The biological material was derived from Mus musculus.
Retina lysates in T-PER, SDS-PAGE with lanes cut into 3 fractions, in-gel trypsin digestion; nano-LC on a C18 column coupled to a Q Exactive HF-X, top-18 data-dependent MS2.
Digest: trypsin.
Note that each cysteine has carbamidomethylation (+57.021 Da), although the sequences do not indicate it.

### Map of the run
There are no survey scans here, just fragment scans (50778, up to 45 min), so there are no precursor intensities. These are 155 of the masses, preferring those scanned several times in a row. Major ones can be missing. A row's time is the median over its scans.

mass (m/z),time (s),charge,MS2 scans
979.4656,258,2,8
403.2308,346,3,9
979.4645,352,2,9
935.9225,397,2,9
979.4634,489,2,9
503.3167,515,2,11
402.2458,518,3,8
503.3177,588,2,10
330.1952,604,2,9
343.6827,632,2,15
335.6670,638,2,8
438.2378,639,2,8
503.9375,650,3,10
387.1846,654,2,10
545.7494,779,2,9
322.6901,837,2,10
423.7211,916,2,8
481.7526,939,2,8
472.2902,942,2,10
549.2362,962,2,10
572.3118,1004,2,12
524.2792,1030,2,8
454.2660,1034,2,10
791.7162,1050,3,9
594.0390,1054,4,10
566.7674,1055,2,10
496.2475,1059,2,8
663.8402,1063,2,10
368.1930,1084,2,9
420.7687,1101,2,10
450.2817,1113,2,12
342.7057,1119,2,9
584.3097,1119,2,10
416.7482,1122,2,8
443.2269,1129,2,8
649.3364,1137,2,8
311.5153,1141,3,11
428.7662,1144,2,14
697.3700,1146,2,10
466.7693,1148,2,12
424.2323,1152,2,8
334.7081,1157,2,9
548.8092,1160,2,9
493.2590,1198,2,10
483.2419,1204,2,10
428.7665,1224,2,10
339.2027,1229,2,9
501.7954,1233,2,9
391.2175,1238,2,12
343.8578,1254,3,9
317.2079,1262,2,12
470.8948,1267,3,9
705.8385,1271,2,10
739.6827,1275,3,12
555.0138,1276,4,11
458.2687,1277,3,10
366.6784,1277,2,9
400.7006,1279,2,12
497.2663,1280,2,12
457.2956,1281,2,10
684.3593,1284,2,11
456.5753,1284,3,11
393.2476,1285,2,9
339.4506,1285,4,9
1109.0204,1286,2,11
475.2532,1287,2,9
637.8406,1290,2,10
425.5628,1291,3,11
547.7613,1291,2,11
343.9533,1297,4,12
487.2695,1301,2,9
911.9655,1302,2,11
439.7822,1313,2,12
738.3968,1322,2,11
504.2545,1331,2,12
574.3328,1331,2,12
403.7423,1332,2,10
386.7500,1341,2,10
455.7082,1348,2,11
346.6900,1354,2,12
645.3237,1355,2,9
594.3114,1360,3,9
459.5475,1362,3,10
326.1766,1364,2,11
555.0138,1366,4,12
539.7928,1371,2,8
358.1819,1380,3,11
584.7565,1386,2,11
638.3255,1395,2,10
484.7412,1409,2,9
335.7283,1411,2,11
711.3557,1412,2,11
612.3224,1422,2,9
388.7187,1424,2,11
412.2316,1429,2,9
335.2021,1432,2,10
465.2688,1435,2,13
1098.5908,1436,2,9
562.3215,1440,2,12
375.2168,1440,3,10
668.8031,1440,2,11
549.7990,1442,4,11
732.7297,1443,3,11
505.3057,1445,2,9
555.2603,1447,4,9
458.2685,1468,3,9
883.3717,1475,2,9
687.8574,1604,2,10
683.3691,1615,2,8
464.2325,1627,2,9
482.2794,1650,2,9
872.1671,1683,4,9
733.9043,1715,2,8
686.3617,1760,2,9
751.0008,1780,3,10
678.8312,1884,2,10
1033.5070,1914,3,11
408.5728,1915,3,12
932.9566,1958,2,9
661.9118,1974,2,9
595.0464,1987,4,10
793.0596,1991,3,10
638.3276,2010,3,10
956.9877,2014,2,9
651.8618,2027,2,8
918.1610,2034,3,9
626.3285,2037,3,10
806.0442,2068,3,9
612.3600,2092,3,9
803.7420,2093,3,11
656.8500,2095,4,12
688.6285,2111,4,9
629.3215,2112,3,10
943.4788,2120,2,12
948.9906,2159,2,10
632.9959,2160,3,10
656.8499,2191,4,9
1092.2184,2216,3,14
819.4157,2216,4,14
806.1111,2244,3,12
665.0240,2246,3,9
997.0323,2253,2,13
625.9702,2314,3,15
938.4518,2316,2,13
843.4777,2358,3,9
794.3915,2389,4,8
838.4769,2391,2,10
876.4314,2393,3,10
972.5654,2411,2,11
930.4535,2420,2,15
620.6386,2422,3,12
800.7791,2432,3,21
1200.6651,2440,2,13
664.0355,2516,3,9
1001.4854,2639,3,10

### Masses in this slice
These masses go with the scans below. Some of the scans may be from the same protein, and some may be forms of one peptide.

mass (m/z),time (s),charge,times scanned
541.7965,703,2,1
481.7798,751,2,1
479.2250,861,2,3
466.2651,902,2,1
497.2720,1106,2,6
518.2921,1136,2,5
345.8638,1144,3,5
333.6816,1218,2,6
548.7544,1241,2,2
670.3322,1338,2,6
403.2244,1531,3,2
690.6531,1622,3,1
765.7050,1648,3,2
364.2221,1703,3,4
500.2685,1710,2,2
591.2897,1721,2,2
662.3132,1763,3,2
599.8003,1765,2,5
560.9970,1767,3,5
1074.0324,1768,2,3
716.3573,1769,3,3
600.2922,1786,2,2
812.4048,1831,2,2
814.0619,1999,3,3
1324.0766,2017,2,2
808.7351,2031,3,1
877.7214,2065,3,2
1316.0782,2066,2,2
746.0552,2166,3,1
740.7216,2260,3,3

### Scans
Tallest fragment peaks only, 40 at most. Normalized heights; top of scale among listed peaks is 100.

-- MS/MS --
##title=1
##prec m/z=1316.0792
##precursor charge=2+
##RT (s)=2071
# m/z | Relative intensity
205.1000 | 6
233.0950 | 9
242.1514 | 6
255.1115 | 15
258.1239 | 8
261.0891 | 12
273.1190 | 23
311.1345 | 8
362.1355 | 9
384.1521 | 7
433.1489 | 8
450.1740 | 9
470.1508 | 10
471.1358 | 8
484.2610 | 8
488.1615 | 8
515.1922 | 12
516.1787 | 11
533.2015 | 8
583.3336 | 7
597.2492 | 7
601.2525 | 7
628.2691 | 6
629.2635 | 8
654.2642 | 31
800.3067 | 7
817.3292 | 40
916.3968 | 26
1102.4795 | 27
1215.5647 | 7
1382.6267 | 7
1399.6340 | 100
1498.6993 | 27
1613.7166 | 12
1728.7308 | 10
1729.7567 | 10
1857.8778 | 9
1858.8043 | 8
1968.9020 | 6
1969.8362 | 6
Fragment assignments:
int. TM-28: 205.1000
int. TM: 233.0950
int. IQ: 242.1514
b3-18: 255.1115
int. ME: 261.0891
b3: 273.1190
int. TME: 362.1355
y3-17: 433.1489
y3: 450.1740
int. QEDD: 488.1615
b5-18: 515.1922
b5-17: 516.1787
b5: 533.2015
y4: 597.2492
b6-18: 628.2691
b6-17: 629.2635
y5: 654.2642
y6-17: 800.3067
y6: 817.3292
y7: 916.3968
y8: 1102.4795
y9: 1215.5647
y11-17: 1382.6267
y11: 1399.6340
y12: 1498.6993
y13: 1613.7166
Proposed sequence: GNTMEIQEDDVPSLWVYGFCDR
ID confidence: confident, 99%
Protein: Beta-crystallin B1 (Crybb1, Q9WVJ5)

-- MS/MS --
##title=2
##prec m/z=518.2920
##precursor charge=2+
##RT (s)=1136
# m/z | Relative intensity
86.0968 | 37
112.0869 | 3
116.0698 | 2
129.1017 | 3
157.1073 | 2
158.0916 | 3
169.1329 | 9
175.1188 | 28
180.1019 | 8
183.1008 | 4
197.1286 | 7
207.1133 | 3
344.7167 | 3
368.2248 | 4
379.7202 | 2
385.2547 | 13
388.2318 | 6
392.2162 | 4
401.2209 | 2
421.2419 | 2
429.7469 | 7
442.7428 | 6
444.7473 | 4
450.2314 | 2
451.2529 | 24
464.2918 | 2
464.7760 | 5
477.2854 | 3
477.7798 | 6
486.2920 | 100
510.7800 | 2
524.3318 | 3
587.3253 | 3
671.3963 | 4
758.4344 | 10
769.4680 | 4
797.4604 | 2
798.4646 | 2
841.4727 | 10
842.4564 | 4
Fragment assignments:
imm L/I: 86.0968
imm R-17: 112.0869
y1-18: 157.1073
y1-17: 158.0916
y1: 175.1188
b2-64: 197.1286
y5^2: 344.7167
y3-17: 368.2248
y6-17^2: 379.7202
y3: 385.2547
y6^2: 388.2318
precursor-64^2: 486.2920
y4-17: 524.3318
y5-17: 671.3963
y6-17: 758.4344
Proposed sequence: LM[Oxidation]SFRPIR
ID confidence: confident, 99%
Protein: Beta-crystallin B1 (Crybb1, Q9WVJ5)

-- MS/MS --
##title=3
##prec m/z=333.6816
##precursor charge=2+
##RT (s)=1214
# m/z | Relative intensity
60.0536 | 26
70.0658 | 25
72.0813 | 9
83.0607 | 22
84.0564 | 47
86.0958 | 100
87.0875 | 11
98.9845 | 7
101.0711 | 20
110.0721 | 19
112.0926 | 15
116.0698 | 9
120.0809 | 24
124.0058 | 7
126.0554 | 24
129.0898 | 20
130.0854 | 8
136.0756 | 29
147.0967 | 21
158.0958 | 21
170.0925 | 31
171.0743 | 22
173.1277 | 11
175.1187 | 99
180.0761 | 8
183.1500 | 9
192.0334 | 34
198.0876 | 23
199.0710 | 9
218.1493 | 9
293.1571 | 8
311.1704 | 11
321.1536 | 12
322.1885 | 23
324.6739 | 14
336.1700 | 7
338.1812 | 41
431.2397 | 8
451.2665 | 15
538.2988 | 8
Fragment assignments: none
Proposed sequence: unassigned

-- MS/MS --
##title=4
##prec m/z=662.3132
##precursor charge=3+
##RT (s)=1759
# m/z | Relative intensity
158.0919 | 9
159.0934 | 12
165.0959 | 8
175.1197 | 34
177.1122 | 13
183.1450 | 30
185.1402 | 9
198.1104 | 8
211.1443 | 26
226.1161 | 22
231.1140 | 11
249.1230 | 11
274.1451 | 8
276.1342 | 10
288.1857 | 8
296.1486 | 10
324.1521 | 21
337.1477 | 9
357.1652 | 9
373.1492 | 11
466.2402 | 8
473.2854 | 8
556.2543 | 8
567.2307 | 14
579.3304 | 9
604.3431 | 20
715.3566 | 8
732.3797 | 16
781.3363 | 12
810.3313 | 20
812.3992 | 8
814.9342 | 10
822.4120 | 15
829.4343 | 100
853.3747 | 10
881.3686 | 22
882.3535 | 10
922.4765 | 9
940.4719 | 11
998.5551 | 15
Fragment assignments:
y1-17: 158.0919
imm W: 159.0934
y1: 175.1197
int. FQ: 276.1342
a2: 296.1486
int. EWG: 373.1492
y4: 473.2854
int. PQMQA: 556.2543
b4: 567.2307
y6-17: 715.3566
y6: 732.3797
b6: 810.3313
y7: 829.4343
a7: 853.3747
b7: 881.3686
y8-17: 940.4719
Proposed sequence: HWNEWGAFQPQMQAVR
ID confidence: probable, 90%
Protein: Beta-crystallin B1 (Crybb1, Q9WVJ5)

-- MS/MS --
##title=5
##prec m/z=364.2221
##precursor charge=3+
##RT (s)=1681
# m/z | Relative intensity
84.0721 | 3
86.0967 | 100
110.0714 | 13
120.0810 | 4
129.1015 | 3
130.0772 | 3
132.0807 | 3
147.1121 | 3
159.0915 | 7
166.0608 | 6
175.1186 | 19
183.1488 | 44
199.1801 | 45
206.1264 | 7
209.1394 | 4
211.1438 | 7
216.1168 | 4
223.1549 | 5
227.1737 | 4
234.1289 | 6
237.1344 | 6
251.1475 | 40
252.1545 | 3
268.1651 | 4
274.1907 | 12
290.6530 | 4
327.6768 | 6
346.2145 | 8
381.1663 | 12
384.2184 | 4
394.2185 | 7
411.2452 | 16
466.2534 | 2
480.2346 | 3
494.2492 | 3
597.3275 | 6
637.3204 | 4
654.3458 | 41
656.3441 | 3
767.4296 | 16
Fragment assignments:
imm L/I: 86.0967
imm H: 110.0714
imm W: 159.0915
y1: 175.1186
int. IP-28: 183.1488
a2: 199.1801
y3^2: 206.1264
int. HV-28: 209.1394
int. IP: 211.1438
b2: 227.1737
int. HV: 237.1344
int. PLG: 268.1651
y4-17^2: 290.6530
y5^2: 327.6768
int. GWH: 381.1663
y6^2: 384.2184
y3-17: 394.2185
y3: 411.2452
int. GWHV: 480.2346
int. LGWH: 494.2492
y4: 597.3275
y5-17: 637.3204
y5: 654.3458
y6: 767.4296
Proposed sequence: LIPLGWHVR
ID confidence: confident, 99%
Protein: Retinoschisin (Rs1, Q9Z1L4)

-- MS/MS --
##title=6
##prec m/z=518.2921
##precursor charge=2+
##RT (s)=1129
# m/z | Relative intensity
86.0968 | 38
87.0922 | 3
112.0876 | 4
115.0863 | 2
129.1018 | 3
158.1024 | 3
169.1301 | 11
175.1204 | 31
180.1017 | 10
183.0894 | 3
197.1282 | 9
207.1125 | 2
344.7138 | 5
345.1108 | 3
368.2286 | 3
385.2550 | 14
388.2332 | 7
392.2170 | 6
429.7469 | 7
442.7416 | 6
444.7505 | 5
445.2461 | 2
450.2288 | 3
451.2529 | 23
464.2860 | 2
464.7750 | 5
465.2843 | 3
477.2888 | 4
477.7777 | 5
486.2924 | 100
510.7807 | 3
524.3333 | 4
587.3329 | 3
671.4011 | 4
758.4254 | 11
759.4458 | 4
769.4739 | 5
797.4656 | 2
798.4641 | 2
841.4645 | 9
The same precursor as scan 2 and at about the same time. Shared peaks include scan 2's y1, y3, y5^2 and y6^2.
Fragment assignments:
imm L/I: 86.0968
imm R-17: 112.0876
y1: 175.1204
b2-64: 197.1282
y5^2: 344.7138
y3-17: 368.2286
y3: 385.2550
y6^2: 388.2332
precursor-64^2: 486.2924
y4-17: 524.3333
b5-64: 587.3329
y5-17: 671.4011
y6-17: 758.4254
b7-64: 797.4656
b7-64 13C: 798.4641
Proposed sequence: LM[Oxidation]SFRPIR
ID confidence: confident, 98%
Protein: Beta-crystallin B1 (Crybb1, Q9WVJ5)

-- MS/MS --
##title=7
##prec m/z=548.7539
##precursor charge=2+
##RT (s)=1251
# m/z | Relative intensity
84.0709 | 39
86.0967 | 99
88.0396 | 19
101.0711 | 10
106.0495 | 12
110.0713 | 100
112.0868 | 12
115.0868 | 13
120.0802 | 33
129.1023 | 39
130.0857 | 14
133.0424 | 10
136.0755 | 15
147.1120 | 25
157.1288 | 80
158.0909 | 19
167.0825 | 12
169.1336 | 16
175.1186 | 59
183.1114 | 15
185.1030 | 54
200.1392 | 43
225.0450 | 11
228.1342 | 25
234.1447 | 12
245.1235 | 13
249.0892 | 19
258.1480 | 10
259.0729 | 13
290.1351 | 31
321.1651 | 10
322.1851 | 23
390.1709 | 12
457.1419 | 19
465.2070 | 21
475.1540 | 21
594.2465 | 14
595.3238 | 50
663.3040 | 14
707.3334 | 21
Fragment assignments:
imm L/I: 86.0967
y1-18: 129.1023
y1-17: 130.0857
imm C(cam): 133.0424
y1: 147.1120
y2: 234.1447
a2: 249.0892
b2-18: 259.0729
b3: 390.1709
y4: 465.2070
y5: 594.2465
y6: 707.3334
Proposed sequence: M[Oxidation]ELLECASK
ID confidence: confident, 99%
Protein: Retinoschisin (Rs1, Q9Z1L4)

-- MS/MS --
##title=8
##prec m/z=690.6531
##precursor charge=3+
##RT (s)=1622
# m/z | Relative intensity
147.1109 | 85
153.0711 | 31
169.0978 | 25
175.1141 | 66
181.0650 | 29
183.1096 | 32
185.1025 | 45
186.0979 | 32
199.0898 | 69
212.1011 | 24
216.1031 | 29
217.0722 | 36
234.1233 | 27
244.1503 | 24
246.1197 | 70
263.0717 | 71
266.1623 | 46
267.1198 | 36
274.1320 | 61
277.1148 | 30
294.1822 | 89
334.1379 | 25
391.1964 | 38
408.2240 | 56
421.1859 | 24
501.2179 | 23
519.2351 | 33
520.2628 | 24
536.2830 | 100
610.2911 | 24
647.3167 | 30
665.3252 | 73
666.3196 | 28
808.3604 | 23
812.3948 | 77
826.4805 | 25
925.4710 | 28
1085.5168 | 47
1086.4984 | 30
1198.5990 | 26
Fragment assignments:
y1: 147.1109
b2: 263.0717
int. HK: 266.1623
y2: 294.1822
int. FEG: 334.1379
y3-17: 391.1964
y3: 408.2240
y5: 536.2830
y6-18: 647.3167
y6: 665.3252
b7-64: 808.3604
y7: 812.3948
y8: 925.4710
y9: 1085.5168
y10: 1198.5990
Proposed sequence: M[Oxidation]DSQEHKICLFEGANFK
ID confidence: confident, 99%
Protein: Beta-crystallin B1 (Crybb1, Q9WVJ5)

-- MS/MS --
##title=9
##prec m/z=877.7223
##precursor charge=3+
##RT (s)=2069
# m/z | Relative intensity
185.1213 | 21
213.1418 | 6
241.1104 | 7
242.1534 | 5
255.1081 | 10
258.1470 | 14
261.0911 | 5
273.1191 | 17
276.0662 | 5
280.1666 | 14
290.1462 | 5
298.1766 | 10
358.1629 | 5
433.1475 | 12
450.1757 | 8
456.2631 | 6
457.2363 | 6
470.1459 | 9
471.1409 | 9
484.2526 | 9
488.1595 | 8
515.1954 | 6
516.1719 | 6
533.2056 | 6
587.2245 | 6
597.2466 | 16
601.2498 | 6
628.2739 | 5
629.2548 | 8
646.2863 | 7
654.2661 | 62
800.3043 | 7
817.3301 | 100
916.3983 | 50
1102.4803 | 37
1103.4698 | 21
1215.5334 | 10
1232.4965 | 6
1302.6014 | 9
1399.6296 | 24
The same neutral mass as scan 1, at another charge and at about the same time. Recurring here: scan 1's b5, y3, y4, y5, y6, y7, y8 and y11.
Fragment assignments:
b3-18: 255.1081
int. ME: 261.0911
b3: 273.1191
int. CD: 276.0662
int. PSL-18: 280.1666
y2: 290.1462
int. PSL: 298.1766
y3-17: 433.1475
y3: 450.1757
int. PSLW: 484.2526
int. QEDD: 488.1595
b5-18: 515.1954
b5-17: 516.1719
b5: 533.2056
y4: 597.2466
b6-18: 628.2739
b6-17: 629.2548
b6: 646.2863
y5: 654.2661
y6-17: 800.3043
y6: 817.3301
y7: 916.3983
y8: 1102.4803
b11: 1232.4965
y10: 1302.6014
y11: 1399.6296
Proposed sequence: GNTMEIQEDDVPSLWVYGFCDR
ID confidence: confident, 99%
Protein: Beta-crystallin B1 (Crybb1, Q9WVJ5)

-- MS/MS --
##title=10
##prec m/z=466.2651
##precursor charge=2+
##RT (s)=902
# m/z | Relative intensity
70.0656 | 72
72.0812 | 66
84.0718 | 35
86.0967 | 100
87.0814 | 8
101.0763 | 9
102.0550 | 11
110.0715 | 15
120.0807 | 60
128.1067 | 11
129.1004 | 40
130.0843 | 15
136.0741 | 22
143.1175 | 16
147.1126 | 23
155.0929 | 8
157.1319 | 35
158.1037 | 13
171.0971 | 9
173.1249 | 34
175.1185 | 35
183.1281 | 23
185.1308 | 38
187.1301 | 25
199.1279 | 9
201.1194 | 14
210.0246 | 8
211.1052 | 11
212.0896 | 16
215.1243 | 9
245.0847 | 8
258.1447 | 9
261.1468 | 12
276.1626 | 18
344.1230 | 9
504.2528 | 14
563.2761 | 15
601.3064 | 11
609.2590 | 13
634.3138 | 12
Fragment assignments:
imm L/I: 86.0967
imm E: 102.0550
a2: 157.1319
y1: 175.1185
b2: 185.1308
y2: 276.1626
y5: 563.2761
y6: 634.3138
Proposed sequence: LALASAETR
ID confidence: probable, 95%
Protein: Photoreceptor-specific nuclear receptor (Nr2e3, Q9QXZ7)

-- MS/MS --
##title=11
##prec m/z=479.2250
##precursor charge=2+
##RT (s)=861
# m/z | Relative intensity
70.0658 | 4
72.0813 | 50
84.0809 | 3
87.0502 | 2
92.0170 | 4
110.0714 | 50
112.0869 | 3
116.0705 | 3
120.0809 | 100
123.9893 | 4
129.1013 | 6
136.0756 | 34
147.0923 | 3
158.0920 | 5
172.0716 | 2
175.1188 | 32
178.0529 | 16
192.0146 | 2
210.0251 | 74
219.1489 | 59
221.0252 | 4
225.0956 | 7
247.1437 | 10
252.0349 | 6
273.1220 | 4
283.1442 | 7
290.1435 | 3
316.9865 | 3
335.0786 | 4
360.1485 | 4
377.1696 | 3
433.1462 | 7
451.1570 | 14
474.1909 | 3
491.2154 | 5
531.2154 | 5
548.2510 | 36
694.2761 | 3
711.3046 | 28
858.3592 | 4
Fragment assignments:
imm V: 72.0813
imm R-17: 112.0869
imm F: 120.0809
imm Y: 136.0756
y1-17: 158.0920
int. GN: 172.0716
y1: 175.1188
a2: 219.1489
b2: 247.1437
y2-17: 273.1220
y2: 290.1435
y3-17: 360.1485
y4-17: 474.1909
y4: 491.2154
y5-17: 531.2154
y5: 548.2510
y6-17: 694.2761
y6: 711.3046
y7: 858.3592
Proposed sequence: VFYGNSDR
ID confidence: confident, 99%
Protein: Retinoschisin (Rs1, Q9Z1L4)

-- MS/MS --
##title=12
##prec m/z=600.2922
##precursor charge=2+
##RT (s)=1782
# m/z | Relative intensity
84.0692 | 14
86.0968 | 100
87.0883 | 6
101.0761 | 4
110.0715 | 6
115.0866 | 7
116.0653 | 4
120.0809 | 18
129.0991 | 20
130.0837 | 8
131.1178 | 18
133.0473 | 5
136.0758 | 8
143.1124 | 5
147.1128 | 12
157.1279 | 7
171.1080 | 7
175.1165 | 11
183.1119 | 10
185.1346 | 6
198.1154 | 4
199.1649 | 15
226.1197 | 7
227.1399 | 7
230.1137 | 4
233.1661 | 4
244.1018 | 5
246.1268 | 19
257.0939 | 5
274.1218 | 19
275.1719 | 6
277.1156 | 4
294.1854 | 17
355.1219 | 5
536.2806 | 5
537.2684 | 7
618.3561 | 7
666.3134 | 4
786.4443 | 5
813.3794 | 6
Fragment assignments:
imm L/I: 86.0968
imm F: 120.0809
y1-17: 130.0837
y1: 147.1128
a2: 246.1268
b2: 274.1218
y2: 294.1854
y5: 537.2684
y6: 666.3134
y7: 813.3794
Proposed sequence: ICLFEGAN[Deamidated]FK
ID confidence: probable, 95%
Protein: Beta-crystallin B1 (Crybb1, Q9WVJ5)

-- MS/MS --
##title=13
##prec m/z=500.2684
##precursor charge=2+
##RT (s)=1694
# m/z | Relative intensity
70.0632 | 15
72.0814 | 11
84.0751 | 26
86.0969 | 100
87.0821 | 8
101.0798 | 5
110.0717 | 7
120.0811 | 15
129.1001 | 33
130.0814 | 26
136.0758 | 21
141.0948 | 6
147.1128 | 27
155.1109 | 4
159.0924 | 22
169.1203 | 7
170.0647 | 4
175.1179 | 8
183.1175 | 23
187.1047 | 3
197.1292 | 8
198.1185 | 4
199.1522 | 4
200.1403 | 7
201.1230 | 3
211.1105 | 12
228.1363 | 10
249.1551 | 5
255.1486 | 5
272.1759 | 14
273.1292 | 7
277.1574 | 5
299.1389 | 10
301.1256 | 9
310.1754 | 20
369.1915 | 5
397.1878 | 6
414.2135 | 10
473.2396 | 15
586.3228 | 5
Fragment assignments:
imm L/I: 86.0969
imm Y: 136.0758
y1: 147.1128
imm W: 159.0924
a2: 200.1403
b2-17: 211.1105
b2: 228.1363
y2: 310.1754
b3-17: 397.1878
b3: 414.2135
y3: 473.2396
y4: 586.3228
Proposed sequence: LNWIYYK
ID confidence: confident, 99%
Protein: Retinoschisin (Rs1, Q9Z1L4)

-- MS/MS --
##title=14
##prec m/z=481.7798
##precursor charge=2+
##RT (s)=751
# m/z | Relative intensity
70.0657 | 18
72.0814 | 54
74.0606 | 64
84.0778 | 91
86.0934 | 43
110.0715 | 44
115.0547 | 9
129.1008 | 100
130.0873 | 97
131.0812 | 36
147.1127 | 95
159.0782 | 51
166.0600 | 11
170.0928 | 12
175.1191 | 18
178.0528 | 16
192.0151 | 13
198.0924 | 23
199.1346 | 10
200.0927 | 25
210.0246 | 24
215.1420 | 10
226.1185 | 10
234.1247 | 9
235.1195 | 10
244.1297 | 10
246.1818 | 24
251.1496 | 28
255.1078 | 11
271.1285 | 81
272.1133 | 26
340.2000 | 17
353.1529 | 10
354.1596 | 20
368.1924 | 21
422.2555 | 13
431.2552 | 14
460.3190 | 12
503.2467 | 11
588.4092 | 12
Fragment assignments:
imm V: 72.0814
a1: 74.0606
y1-18: 129.1008
y1-17: 130.0873
a2: 131.0812
y1: 147.1127
b2: 159.0782
int. DK: 244.1297
y2: 246.1818
y8-18^2: 422.2555
y8^2: 431.2552
y4: 460.3190
b5: 503.2467
y5: 588.4092
Proposed sequence: TGTDKTLVK
ID confidence: confident, 99%
Protein: Coactosin-like protein (Cotl1, Q9CQI6)

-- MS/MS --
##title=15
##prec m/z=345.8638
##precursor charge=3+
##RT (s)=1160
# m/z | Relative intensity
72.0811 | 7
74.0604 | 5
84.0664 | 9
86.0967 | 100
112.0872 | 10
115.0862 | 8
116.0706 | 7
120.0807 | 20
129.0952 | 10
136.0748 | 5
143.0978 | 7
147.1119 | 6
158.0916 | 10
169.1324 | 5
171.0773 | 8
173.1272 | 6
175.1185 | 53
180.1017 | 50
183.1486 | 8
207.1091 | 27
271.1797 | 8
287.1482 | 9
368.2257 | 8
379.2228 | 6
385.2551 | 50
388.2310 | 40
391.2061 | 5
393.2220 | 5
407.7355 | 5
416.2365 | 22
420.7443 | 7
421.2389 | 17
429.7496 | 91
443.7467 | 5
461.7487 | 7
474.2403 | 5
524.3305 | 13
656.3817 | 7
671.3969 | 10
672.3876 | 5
The same neutral mass as scan 6, in a different charge state. Shared peaks include scan 6's y1, y3 and y6^2.
Fragment assignments:
imm L/I: 86.0967
imm R-17: 112.0872
imm F: 120.0807
y1-17: 158.0916
y1: 175.1185
y4^2: 271.1797
y3-17: 368.2257
y6-18^2: 379.2228
y3: 385.2551
y6^2: 388.2310
int. SFR: 391.2061
y7-64^2: 429.7496
y7^2: 461.7487
y4-17: 524.3305
y5-17: 671.3969
Proposed sequence: LM[Oxidation]SFRPIR
ID confidence: confident, 99%
Protein: Beta-crystallin B1 (Crybb1, Q9WVJ5)

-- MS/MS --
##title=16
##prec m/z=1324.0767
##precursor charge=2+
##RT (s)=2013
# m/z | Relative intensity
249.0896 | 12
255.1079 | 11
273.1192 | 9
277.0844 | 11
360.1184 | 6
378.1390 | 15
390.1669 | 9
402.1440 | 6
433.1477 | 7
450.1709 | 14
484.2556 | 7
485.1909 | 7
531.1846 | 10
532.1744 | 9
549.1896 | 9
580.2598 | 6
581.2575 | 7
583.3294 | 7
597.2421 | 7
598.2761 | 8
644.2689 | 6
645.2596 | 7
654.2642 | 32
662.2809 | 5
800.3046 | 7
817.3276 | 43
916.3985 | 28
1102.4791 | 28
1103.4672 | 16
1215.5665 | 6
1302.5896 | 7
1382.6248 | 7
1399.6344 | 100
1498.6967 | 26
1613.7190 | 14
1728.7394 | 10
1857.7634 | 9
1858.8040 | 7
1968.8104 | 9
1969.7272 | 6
Compared with scan 9, this peptide measures about 15.99 Da heavier. Shared peaks include that scan's y3, y4, y5, y6, y7, y8, y10 and y11. Shifted by that mass: that scan's b5 to 549.1896, b6 to 662.2809.
Fragment assignments:
int. TM[Oxidation]: 249.0896
b3-18: 255.1079
b3: 273.1192
int. M[Oxidation]E: 277.0844
int. M[Oxidation]EI: 390.1669
b4-18: 402.1440
y3-17: 433.1477
y3: 450.1709
int. PSLW: 484.2556
b5-18: 531.1846
b5-17: 532.1744
b5: 549.1896
y4: 597.2421
b6-18: 644.2689
b6-17: 645.2596
y5: 654.2642
b6: 662.2809
y6-17: 800.3046
y6: 817.3276
y7: 916.3985
y8: 1102.4791
y9: 1215.5665
y10: 1302.5896
y11-17: 1382.6248
y11: 1399.6344
y12: 1498.6967
y13: 1613.7190
y14: 1728.7394
y16-17: 1968.8104
Proposed sequence: GNTM[Oxidation]EIQEDDVPSLWVYGFCDR
ID confidence: confident, 99%
Protein: Beta-crystallin B1 (Crybb1, Q9WVJ5)

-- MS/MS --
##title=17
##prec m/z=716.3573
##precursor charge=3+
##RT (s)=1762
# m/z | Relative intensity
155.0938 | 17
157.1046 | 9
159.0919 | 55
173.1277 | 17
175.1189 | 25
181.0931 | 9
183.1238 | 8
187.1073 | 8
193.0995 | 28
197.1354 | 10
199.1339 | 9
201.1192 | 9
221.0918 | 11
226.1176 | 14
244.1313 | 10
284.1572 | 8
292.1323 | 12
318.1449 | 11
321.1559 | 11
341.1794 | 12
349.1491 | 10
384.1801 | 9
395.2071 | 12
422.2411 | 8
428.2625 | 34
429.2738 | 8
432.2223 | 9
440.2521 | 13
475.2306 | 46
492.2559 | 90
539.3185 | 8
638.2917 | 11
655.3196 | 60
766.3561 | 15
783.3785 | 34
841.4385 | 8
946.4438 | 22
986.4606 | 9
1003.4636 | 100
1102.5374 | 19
Fragment assignments:
imm W: 159.0919
y1: 175.1189
int. VS: 187.1073
int. GY: 221.0918
b3-18: 226.1176
b3: 244.1313
int. YPG: 318.1449
y2-17: 321.1559
int. GYQ: 349.1491
y3: 395.2071
b5-18: 440.2521
y4-17: 475.2306
y4: 492.2559
b6-18: 539.3185
y5-17: 638.2917
y5: 655.3196
y6-17: 766.3561
y6: 783.3785
b10-18: 841.4385
y7: 946.4438
y8: 1003.4636
y9: 1102.5374
Proposed sequence: VGSITVSGGTWVGYQYPGYR
ID confidence: probable, 90%
Protein: Beta-crystallin B1 (Crybb1, Q9WVJ5)

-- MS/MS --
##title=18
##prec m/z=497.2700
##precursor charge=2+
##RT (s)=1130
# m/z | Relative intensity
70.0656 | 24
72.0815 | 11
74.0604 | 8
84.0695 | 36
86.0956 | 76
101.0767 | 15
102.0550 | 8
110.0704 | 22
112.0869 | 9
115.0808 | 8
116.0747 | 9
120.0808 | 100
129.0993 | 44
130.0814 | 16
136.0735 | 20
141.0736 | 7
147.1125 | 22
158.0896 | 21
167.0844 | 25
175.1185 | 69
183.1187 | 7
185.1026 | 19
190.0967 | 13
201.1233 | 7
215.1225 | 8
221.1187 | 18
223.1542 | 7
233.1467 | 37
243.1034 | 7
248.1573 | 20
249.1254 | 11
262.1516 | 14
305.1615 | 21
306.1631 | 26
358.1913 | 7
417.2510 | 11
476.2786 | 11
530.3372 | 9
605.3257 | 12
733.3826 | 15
Fragment assignments:
imm T: 74.0604
imm L/I: 86.0956
imm E: 102.0550
imm R-17: 112.0869
imm F: 120.0808
y1-17: 158.0896
y1: 175.1185
y2: 262.1516
y6-18^2: 358.1913
y4: 476.2786
y5: 605.3257
y6: 733.3826
Proposed sequence: FLQETISR
ID confidence: confident, 99%
Protein: Photoreceptor-specific nuclear receptor (Nr2e3, Q9QXZ7)

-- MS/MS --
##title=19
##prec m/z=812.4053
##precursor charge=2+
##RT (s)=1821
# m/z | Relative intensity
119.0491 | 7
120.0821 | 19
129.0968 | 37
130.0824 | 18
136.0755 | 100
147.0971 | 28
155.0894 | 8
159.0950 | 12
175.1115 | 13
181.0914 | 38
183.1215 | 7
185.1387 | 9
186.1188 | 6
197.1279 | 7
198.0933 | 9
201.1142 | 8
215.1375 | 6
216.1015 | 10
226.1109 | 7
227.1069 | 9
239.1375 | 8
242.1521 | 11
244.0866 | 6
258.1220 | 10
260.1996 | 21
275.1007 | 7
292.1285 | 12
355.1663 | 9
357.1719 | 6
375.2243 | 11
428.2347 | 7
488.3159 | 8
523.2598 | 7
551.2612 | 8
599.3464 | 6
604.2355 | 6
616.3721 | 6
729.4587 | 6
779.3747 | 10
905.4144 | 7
Fragment assignments:
imm Y: 136.0755
imm W: 159.0950
y2: 260.1996
b2-17: 275.1007
b2: 292.1285
y3: 375.2243
int. QWL: 428.2347
y4: 488.3159
y5-17: 599.3464
y5: 616.3721
y6: 729.4587
Proposed sequence: YQDSSQWLQIDLK
ID confidence: confident, 99%
Protein: Retinoschisin (Rs1, Q9Z1L4)

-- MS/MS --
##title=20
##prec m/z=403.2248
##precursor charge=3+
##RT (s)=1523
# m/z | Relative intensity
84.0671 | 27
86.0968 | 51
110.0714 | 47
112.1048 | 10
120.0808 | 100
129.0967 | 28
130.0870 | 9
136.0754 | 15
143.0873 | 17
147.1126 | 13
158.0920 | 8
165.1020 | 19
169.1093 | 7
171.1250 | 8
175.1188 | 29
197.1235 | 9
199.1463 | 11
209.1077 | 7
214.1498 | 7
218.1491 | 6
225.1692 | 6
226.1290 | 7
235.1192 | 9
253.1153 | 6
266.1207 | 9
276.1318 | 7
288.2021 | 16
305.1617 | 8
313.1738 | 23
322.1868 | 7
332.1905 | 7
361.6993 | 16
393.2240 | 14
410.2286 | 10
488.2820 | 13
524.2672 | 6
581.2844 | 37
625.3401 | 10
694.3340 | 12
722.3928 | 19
Fragment assignments:
imm L/I: 86.0968
imm H: 110.0714
imm F: 120.0808
y1-17: 158.0920
y1: 175.1188
int. PH: 235.1192
b2: 276.1318
y2: 288.2021
y5^2: 313.1738
y6^2: 361.6993
y7^2: 410.2286
y4: 488.2820
y5: 625.3401
y6: 722.3928
Proposed sequence: FQIPPHAELR
ID confidence: confident, 99%
Protein: Peptidyl-prolyl cis-trans isomerase FKBP4 (Fkbp4, P30416)

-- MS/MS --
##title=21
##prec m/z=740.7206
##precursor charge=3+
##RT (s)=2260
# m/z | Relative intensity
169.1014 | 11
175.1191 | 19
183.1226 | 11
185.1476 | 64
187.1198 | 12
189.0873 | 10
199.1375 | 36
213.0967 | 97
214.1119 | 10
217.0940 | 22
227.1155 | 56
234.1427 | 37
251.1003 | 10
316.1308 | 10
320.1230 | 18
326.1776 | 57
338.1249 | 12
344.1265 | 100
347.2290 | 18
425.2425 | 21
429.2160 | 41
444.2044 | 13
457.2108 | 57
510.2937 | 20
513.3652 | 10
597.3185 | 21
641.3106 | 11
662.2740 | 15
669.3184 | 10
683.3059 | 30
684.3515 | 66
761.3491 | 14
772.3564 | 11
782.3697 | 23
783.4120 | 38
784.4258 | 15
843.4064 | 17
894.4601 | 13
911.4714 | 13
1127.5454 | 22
Fragment assignments:
y2: 234.1427
int. PDM: 344.1265
y3: 347.2290
b4: 425.2425
int. VSEQ: 444.2044
int. PDMI: 457.2108
y4: 510.2937
y5: 597.3185
int. PEVVSE: 641.3106
y6: 684.3515
y7: 783.4120
y8-17: 894.4601
y8: 911.4714
y10: 1127.5454
Proposed sequence: LVPDMIPEVVSEQVSSYLSK
ID confidence: probable, 90%
Protein: Cytosolic non-specific dipeptidase (Cndp2, Q9D1A2)

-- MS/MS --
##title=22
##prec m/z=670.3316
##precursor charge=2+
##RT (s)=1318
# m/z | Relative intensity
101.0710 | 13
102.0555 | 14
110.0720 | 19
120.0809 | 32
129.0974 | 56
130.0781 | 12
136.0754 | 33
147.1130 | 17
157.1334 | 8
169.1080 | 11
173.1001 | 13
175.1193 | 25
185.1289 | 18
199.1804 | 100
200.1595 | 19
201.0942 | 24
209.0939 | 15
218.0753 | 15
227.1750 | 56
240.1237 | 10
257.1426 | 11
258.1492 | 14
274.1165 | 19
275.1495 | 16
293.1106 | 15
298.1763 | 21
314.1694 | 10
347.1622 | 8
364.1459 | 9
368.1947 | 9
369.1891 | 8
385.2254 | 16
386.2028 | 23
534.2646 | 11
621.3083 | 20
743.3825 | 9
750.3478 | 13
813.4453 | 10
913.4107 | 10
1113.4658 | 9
Fragment assignments:
imm Q: 101.0710
imm E: 102.0555
imm Y: 136.0754
y1: 147.1130
a2: 199.1804
b2: 227.1750
y2-17: 258.1492
int. LAE: 314.1694
y3-17: 386.2028
y4: 534.2646
y5: 621.3083
y6: 750.3478
y7: 913.4107
Proposed sequence: ILAEYESMQQK
ID confidence: confident, 99%
Protein: Cyclic nucleotide-gated channel alpha-1 (Cnga1, P29974)

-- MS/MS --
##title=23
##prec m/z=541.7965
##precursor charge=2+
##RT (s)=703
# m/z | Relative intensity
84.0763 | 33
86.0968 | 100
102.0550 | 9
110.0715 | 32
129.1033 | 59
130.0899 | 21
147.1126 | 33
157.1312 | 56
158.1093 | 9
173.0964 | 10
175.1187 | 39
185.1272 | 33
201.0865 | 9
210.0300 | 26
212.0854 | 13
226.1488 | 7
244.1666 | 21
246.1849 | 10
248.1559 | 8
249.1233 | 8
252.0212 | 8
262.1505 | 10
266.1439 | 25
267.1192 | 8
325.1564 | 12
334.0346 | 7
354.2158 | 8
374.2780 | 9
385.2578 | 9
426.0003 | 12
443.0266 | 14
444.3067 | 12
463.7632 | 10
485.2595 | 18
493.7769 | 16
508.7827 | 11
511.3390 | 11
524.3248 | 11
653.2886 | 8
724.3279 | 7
Fragment assignments:
imm L/I: 86.0968
imm E: 102.0550
imm H: 110.0715
y1-18: 129.1033
y1: 147.1126
a2: 157.1312
b2: 185.1272
y2: 246.1849
y3: 374.2780
y8^2: 485.2595
y4: 511.3390
Proposed sequence: LAEEEHKVK
ID confidence: confident, 99%
Protein: Peptidyl-prolyl cis-trans isomerase FKBP4 (Fkbp4, P30416)

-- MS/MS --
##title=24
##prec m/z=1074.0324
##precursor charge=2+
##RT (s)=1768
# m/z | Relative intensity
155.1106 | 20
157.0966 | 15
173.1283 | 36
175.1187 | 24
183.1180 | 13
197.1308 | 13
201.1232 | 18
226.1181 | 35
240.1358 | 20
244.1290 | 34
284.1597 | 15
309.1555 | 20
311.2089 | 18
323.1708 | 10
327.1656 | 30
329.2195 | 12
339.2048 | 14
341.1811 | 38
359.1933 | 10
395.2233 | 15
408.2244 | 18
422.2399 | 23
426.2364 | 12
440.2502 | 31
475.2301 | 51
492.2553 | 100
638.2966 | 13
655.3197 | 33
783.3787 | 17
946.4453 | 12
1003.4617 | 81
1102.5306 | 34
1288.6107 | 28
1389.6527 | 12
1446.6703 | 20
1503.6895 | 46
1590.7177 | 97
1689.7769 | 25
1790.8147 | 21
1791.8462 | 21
The same neutral mass as scan 17, in a different charge state and at about the same time. Recurring here: that scan's b3, y1, y4, y5, y6, y7, y8 and y9.
Fragment assignments:
b2: 157.0966
int. SI-28: 173.1283
y1: 175.1187
int. SI: 201.1232
b3-18: 226.1181
b3: 244.1290
b4-18: 339.2048
int. GSIT: 359.1933
b5-18: 440.2502
y4-17: 475.2301
y4: 492.2553
y5-17: 638.2966
y5: 655.3197
y6: 783.3787
y7: 946.4453
y8: 1003.4617
y9: 1102.5306
y10: 1288.6107
y11: 1389.6527
y12: 1446.6703
y13: 1503.6895
y14: 1590.7177
y15: 1689.7769
b18-18: 1791.8462
Proposed sequence: VGSITVSGGTWVGYQYPGYR
ID confidence: confident, 99%
Protein: Beta-crystallin B1 (Crybb1, Q9WVJ5)

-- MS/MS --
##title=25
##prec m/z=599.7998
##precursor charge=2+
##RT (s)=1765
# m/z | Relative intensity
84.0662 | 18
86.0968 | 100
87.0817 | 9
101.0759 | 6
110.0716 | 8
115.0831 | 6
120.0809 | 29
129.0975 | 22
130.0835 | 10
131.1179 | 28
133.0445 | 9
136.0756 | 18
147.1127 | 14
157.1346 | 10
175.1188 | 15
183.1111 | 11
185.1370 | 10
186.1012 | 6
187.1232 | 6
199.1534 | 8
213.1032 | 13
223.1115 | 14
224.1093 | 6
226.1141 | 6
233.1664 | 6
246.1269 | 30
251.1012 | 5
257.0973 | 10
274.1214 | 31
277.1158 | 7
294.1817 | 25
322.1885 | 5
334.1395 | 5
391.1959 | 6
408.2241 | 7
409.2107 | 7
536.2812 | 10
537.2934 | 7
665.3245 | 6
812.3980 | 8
Relative to scan 12, this peptide measures about 0.98 Da lighter. Recurring here: that scan's b2, y1 and y2. Shifted by that mass: scan 12's y5 to 536.2812, y6 to 665.3245, y7 to 812.3980.
Fragment assignments:
imm L/I: 86.0968
imm F: 120.0809
imm C(cam): 133.0445
y1: 147.1127
a2: 246.1269
b2: 274.1214
int. FE: 277.1158
y2: 294.1817
int. FEG: 334.1395
y3-17: 391.1959
y3: 408.2241
y5: 536.2812
y6: 665.3245
y7: 812.3980
Proposed sequence: ICLFEGANFK
ID confidence: confident, 99%
Protein: Beta-crystallin B1 (Crybb1, Q9WVJ5)

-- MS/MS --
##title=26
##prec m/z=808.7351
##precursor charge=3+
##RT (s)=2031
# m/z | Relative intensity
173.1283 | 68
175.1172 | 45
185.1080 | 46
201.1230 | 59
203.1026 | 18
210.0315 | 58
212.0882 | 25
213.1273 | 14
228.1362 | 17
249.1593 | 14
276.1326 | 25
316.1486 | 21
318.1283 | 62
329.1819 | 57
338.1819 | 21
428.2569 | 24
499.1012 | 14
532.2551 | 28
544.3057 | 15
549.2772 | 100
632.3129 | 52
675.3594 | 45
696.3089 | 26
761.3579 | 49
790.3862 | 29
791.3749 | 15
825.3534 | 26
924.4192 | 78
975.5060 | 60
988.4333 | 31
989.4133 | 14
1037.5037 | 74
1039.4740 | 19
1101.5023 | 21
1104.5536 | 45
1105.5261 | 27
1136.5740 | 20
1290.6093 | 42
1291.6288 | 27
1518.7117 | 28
Fragment assignments:
y1: 175.1172
b2: 203.1026
int. TVD: 316.1486
b3: 318.1283
int. QTV: 329.1819
y6^2: 338.1819
y6: 675.3594
y7: 790.3862
y9: 975.5060
y10: 1104.5536
y11: 1290.6093
y13: 1518.7117
Proposed sequence: TTDIFQTVDLWEGKDMAAVQR
ID confidence: probable, 90%
Protein: Transgelin-3 (Tagln3, Q9R1Q8)

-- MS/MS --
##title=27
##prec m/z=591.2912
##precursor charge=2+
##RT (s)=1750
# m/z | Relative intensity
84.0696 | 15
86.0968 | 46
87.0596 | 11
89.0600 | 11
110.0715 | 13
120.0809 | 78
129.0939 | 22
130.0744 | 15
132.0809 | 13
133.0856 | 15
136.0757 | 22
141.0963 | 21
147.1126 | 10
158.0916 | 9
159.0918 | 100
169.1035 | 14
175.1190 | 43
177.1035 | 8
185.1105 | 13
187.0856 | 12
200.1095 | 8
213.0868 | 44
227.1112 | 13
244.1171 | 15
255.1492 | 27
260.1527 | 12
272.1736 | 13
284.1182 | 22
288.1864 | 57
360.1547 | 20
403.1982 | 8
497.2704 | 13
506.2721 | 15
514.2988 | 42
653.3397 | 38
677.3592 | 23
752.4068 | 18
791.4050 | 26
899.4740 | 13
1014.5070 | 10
Fragment assignments:
imm L/I: 86.0968
imm F: 120.0809
imm Y: 136.0757
y1-17: 158.0916
imm W: 159.0918
y1: 175.1190
a2: 177.1035
b2-18: 187.0856
y4-17: 497.2704
y4: 514.2988
y5: 677.3592
y6: 791.4050
Proposed sequence: FGWNYPEIR
ID confidence: confident, 99%
Protein: Cyclic nucleotide-gated channel alpha-1 (Cnga1, P29974)
Probable co-eluting peptide: APDFVFYAPR/2 at m/z 591.80, with y2 272.1736, y4 506.2721, y5 653.3397, y6 752.4068, y7 899.4740, y8 1014.5070

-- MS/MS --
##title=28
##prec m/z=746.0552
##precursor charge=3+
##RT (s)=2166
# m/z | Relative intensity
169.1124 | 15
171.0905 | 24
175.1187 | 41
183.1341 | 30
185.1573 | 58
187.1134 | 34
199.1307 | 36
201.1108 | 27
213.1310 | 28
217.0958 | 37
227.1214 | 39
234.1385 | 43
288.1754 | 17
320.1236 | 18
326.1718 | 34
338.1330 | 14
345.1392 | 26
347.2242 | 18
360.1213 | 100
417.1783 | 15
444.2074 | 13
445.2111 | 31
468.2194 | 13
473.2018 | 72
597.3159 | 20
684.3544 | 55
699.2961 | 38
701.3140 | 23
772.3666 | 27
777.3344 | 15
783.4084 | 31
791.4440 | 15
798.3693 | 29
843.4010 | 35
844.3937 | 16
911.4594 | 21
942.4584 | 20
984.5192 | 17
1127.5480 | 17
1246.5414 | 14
Against scan 21, this peptide measures about 16.00 Da heavier. Shared peaks include scan 21's y2, y3, y5, y6, y7 and y10.
Fragment assignments:
y2: 234.1385
y3: 347.2242
y5: 597.3159
y6: 684.3544
y7: 783.4084
b8: 911.4594
y10: 1127.5480
Proposed sequence: LVPDM[Oxidation]IPEVVSEQVSSYLSK
ID confidence: probable, 90%
Protein: Cytosolic non-specific dipeptidase (Cndp2, Q9D1A2)

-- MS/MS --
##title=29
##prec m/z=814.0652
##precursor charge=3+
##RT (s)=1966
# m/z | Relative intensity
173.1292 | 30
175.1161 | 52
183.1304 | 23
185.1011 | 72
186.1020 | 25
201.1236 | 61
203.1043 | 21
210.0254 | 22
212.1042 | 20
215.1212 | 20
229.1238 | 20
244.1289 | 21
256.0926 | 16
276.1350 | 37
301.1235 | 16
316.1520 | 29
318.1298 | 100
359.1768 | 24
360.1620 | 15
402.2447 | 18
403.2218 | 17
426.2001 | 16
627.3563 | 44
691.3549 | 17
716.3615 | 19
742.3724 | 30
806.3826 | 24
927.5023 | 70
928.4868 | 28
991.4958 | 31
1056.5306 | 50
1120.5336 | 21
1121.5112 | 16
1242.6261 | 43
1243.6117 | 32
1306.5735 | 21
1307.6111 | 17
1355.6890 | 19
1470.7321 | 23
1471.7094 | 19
Compared with scan 26, this peptide measures about 15.99 Da heavier. Recurring here: that scan's b2, b3 and y1. Moved by the same mass: that scan's y6 to 691.3549, y7 to 806.3826, y9 to 991.4958, y10 to 1120.5336.
Fragment assignments:
y1: 175.1161
b2: 203.1043
int. TVD: 316.1520
b3: 318.1298
y3: 402.2447
y6-64: 627.3563
y6: 691.3549
y7: 806.3826
y9-64: 927.5023
y9: 991.4958
y10: 1120.5336
y11-64: 1242.6261
y13-64: 1470.7321
Proposed sequence: TTDIFQTVDLWEGKDM[Oxidation]AAVQR
ID confidence: probable, 90%
Protein: Transgelin-3 (Tagln3, Q9R1Q8)

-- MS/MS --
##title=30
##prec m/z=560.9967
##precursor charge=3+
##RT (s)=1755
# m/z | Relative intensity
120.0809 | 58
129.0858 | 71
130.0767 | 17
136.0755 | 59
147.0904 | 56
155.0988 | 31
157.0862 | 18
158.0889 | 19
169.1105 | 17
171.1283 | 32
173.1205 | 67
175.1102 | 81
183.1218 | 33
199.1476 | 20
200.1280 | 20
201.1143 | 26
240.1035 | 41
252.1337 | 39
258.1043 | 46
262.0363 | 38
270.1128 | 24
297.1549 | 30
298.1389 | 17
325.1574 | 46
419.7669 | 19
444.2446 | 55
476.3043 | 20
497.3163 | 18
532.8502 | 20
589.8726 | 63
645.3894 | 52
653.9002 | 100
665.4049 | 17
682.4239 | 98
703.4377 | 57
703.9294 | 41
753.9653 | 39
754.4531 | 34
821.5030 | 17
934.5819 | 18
Fragment assignments:
y7^2: 419.7669
y8^2: 476.3043
int. NLLR: 497.3163
y9^2: 532.8502
y10^2: 589.8726
y11-17^2: 645.3894
y11^2: 653.9002
y6-17: 665.4049
y6: 682.4239
y12^2: 703.4377
y13^2: 753.9653
y7-17: 821.5030
y8-17: 934.5819
Proposed sequence: SSTVQNLLRPPIISR
ID confidence: confident, 99%
Protein: Retinoschisin (Rs1, Q9Z1L4)

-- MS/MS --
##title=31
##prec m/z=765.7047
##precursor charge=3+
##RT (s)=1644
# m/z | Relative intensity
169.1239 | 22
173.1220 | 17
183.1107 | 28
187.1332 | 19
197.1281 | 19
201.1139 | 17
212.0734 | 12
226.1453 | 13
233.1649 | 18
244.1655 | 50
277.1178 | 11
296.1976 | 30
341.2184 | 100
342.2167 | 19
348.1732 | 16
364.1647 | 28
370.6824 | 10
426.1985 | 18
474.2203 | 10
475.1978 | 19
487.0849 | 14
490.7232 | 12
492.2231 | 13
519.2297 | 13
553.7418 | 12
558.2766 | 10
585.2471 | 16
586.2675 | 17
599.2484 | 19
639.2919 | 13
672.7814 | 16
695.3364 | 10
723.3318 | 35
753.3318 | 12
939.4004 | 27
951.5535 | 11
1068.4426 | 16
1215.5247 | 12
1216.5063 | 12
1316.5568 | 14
Fragment assignments:
y2: 244.1655
y3: 341.2184
b6^2: 426.1985
b7^2: 490.7232
b8^2: 519.2297
a4: 558.2766
b4: 586.2675
b9^2: 599.2484
b10^2: 672.7814
a5: 695.3364
b5: 723.3318
y9: 951.5535
Proposed sequence: DRQWHQEGCFPVLTAEPPK
ID confidence: confident, 99%
Protein: Beta-crystallin B1 (Crybb1, Q9WVJ5)
Probable co-eluting peptide: VTLFEGENFQGCK/2 at m/z 764.86, with y3 364.1647, y4 492.2231, y5 639.2919, y6 753.3318, y8 939.4004, y9 1068.4426

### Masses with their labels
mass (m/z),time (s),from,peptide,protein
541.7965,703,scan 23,LAEEEHKVK,Fkbp4
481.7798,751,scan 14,TGTDKTLVK,Cotl1
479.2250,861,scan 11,VFYGNSDR,Rs1
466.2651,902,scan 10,LALASAETR,Nr2e3
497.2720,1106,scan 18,FLQETISR,Nr2e3
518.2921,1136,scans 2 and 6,LM[Oxidation]SFRPIR,Crybb1
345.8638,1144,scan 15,LM[Oxidation]SFRPIR,Crybb1
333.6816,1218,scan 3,no label,-
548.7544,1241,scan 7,M[Oxidation]ELLECASK,Rs1
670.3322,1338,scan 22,ILAEYESMQQK,Cnga1
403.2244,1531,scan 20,FQIPPHAELR,Fkbp4
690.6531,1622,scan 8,M[Oxidation]DSQEHKICLFEGANFK,Crybb1
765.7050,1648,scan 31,DRQWHQEGCFPVLTAEPPK,Crybb1
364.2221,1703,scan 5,LIPLGWHVR,Rs1
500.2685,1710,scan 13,LNWIYYK,Rs1
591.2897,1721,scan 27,FGWNYPEIR,Cnga1
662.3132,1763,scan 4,HWNEWGAFQPQMQAVR,Crybb1
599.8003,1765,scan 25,ICLFEGANFK,Crybb1
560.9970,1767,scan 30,SSTVQNLLRPPIISR,Rs1
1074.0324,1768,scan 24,VGSITVSGGTWVGYQYPGYR,Crybb1
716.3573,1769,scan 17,VGSITVSGGTWVGYQYPGYR,Crybb1
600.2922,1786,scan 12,ICLFEGAN[Deamidated]FK,Crybb1
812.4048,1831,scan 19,YQDSSQWLQIDLK,Rs1
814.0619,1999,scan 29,TTDIFQTVDLWEGKDM[Oxidation]AAVQR,Tagln3
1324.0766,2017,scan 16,GNTM[Oxidation]EIQEDDVPSLWVYGFCDR,Crybb1
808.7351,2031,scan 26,TTDIFQTVDLWEGKDMAAVQR,Tagln3
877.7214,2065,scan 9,GNTMEIQEDDVPSLWVYGFCDR,Crybb1
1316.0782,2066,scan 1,GNTMEIQEDDVPSLWVYGFCDR,Crybb1
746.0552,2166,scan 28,LVPDM[Oxidation]IPEVVSEQVSSYLSK,Cndp2
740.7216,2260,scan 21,LVPDMIPEVVSEQVSSYLSK,Cndp2

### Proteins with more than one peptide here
- Scans 1, 2, 4, 6, 8, 9, 12, 15, 16, 17, 24, 25 and 31: 7 peptides of Beta-crystallin B1 (Crybb1, Q9WVJ5). These scans cover residues 134-200, 213-228 and 232-250 of its 250 residues.
- Scans 5, 7, 11, 13, 19 and 30: 6 peptides of Retinoschisin (Rs1, Q9Z1L4). These scans cover residues 116-128, 161-167, 175-197, 201-209 and 214-222 of its 224 residues.
- Scans 10 and 18: 2 peptides of Photoreceptor-specific nuclear receptor (Nr2e3, Q9QXZ7). These scans cover residues 278-294 of its 395 residues.
- Scans 20 and 23: 2 peptides of Peptidyl-prolyl cis-trans isomerase FKBP4 (Fkbp4, P30416). These scans cover residues 235-244 and 418-426 of its 458 residues.
- Scans 22 and 27: 2 peptides of Cyclic nucleotide-gated channel alpha-1 (Cnga1, P29974). These scans cover residues 255-263 and 636-646 of its 684 residues.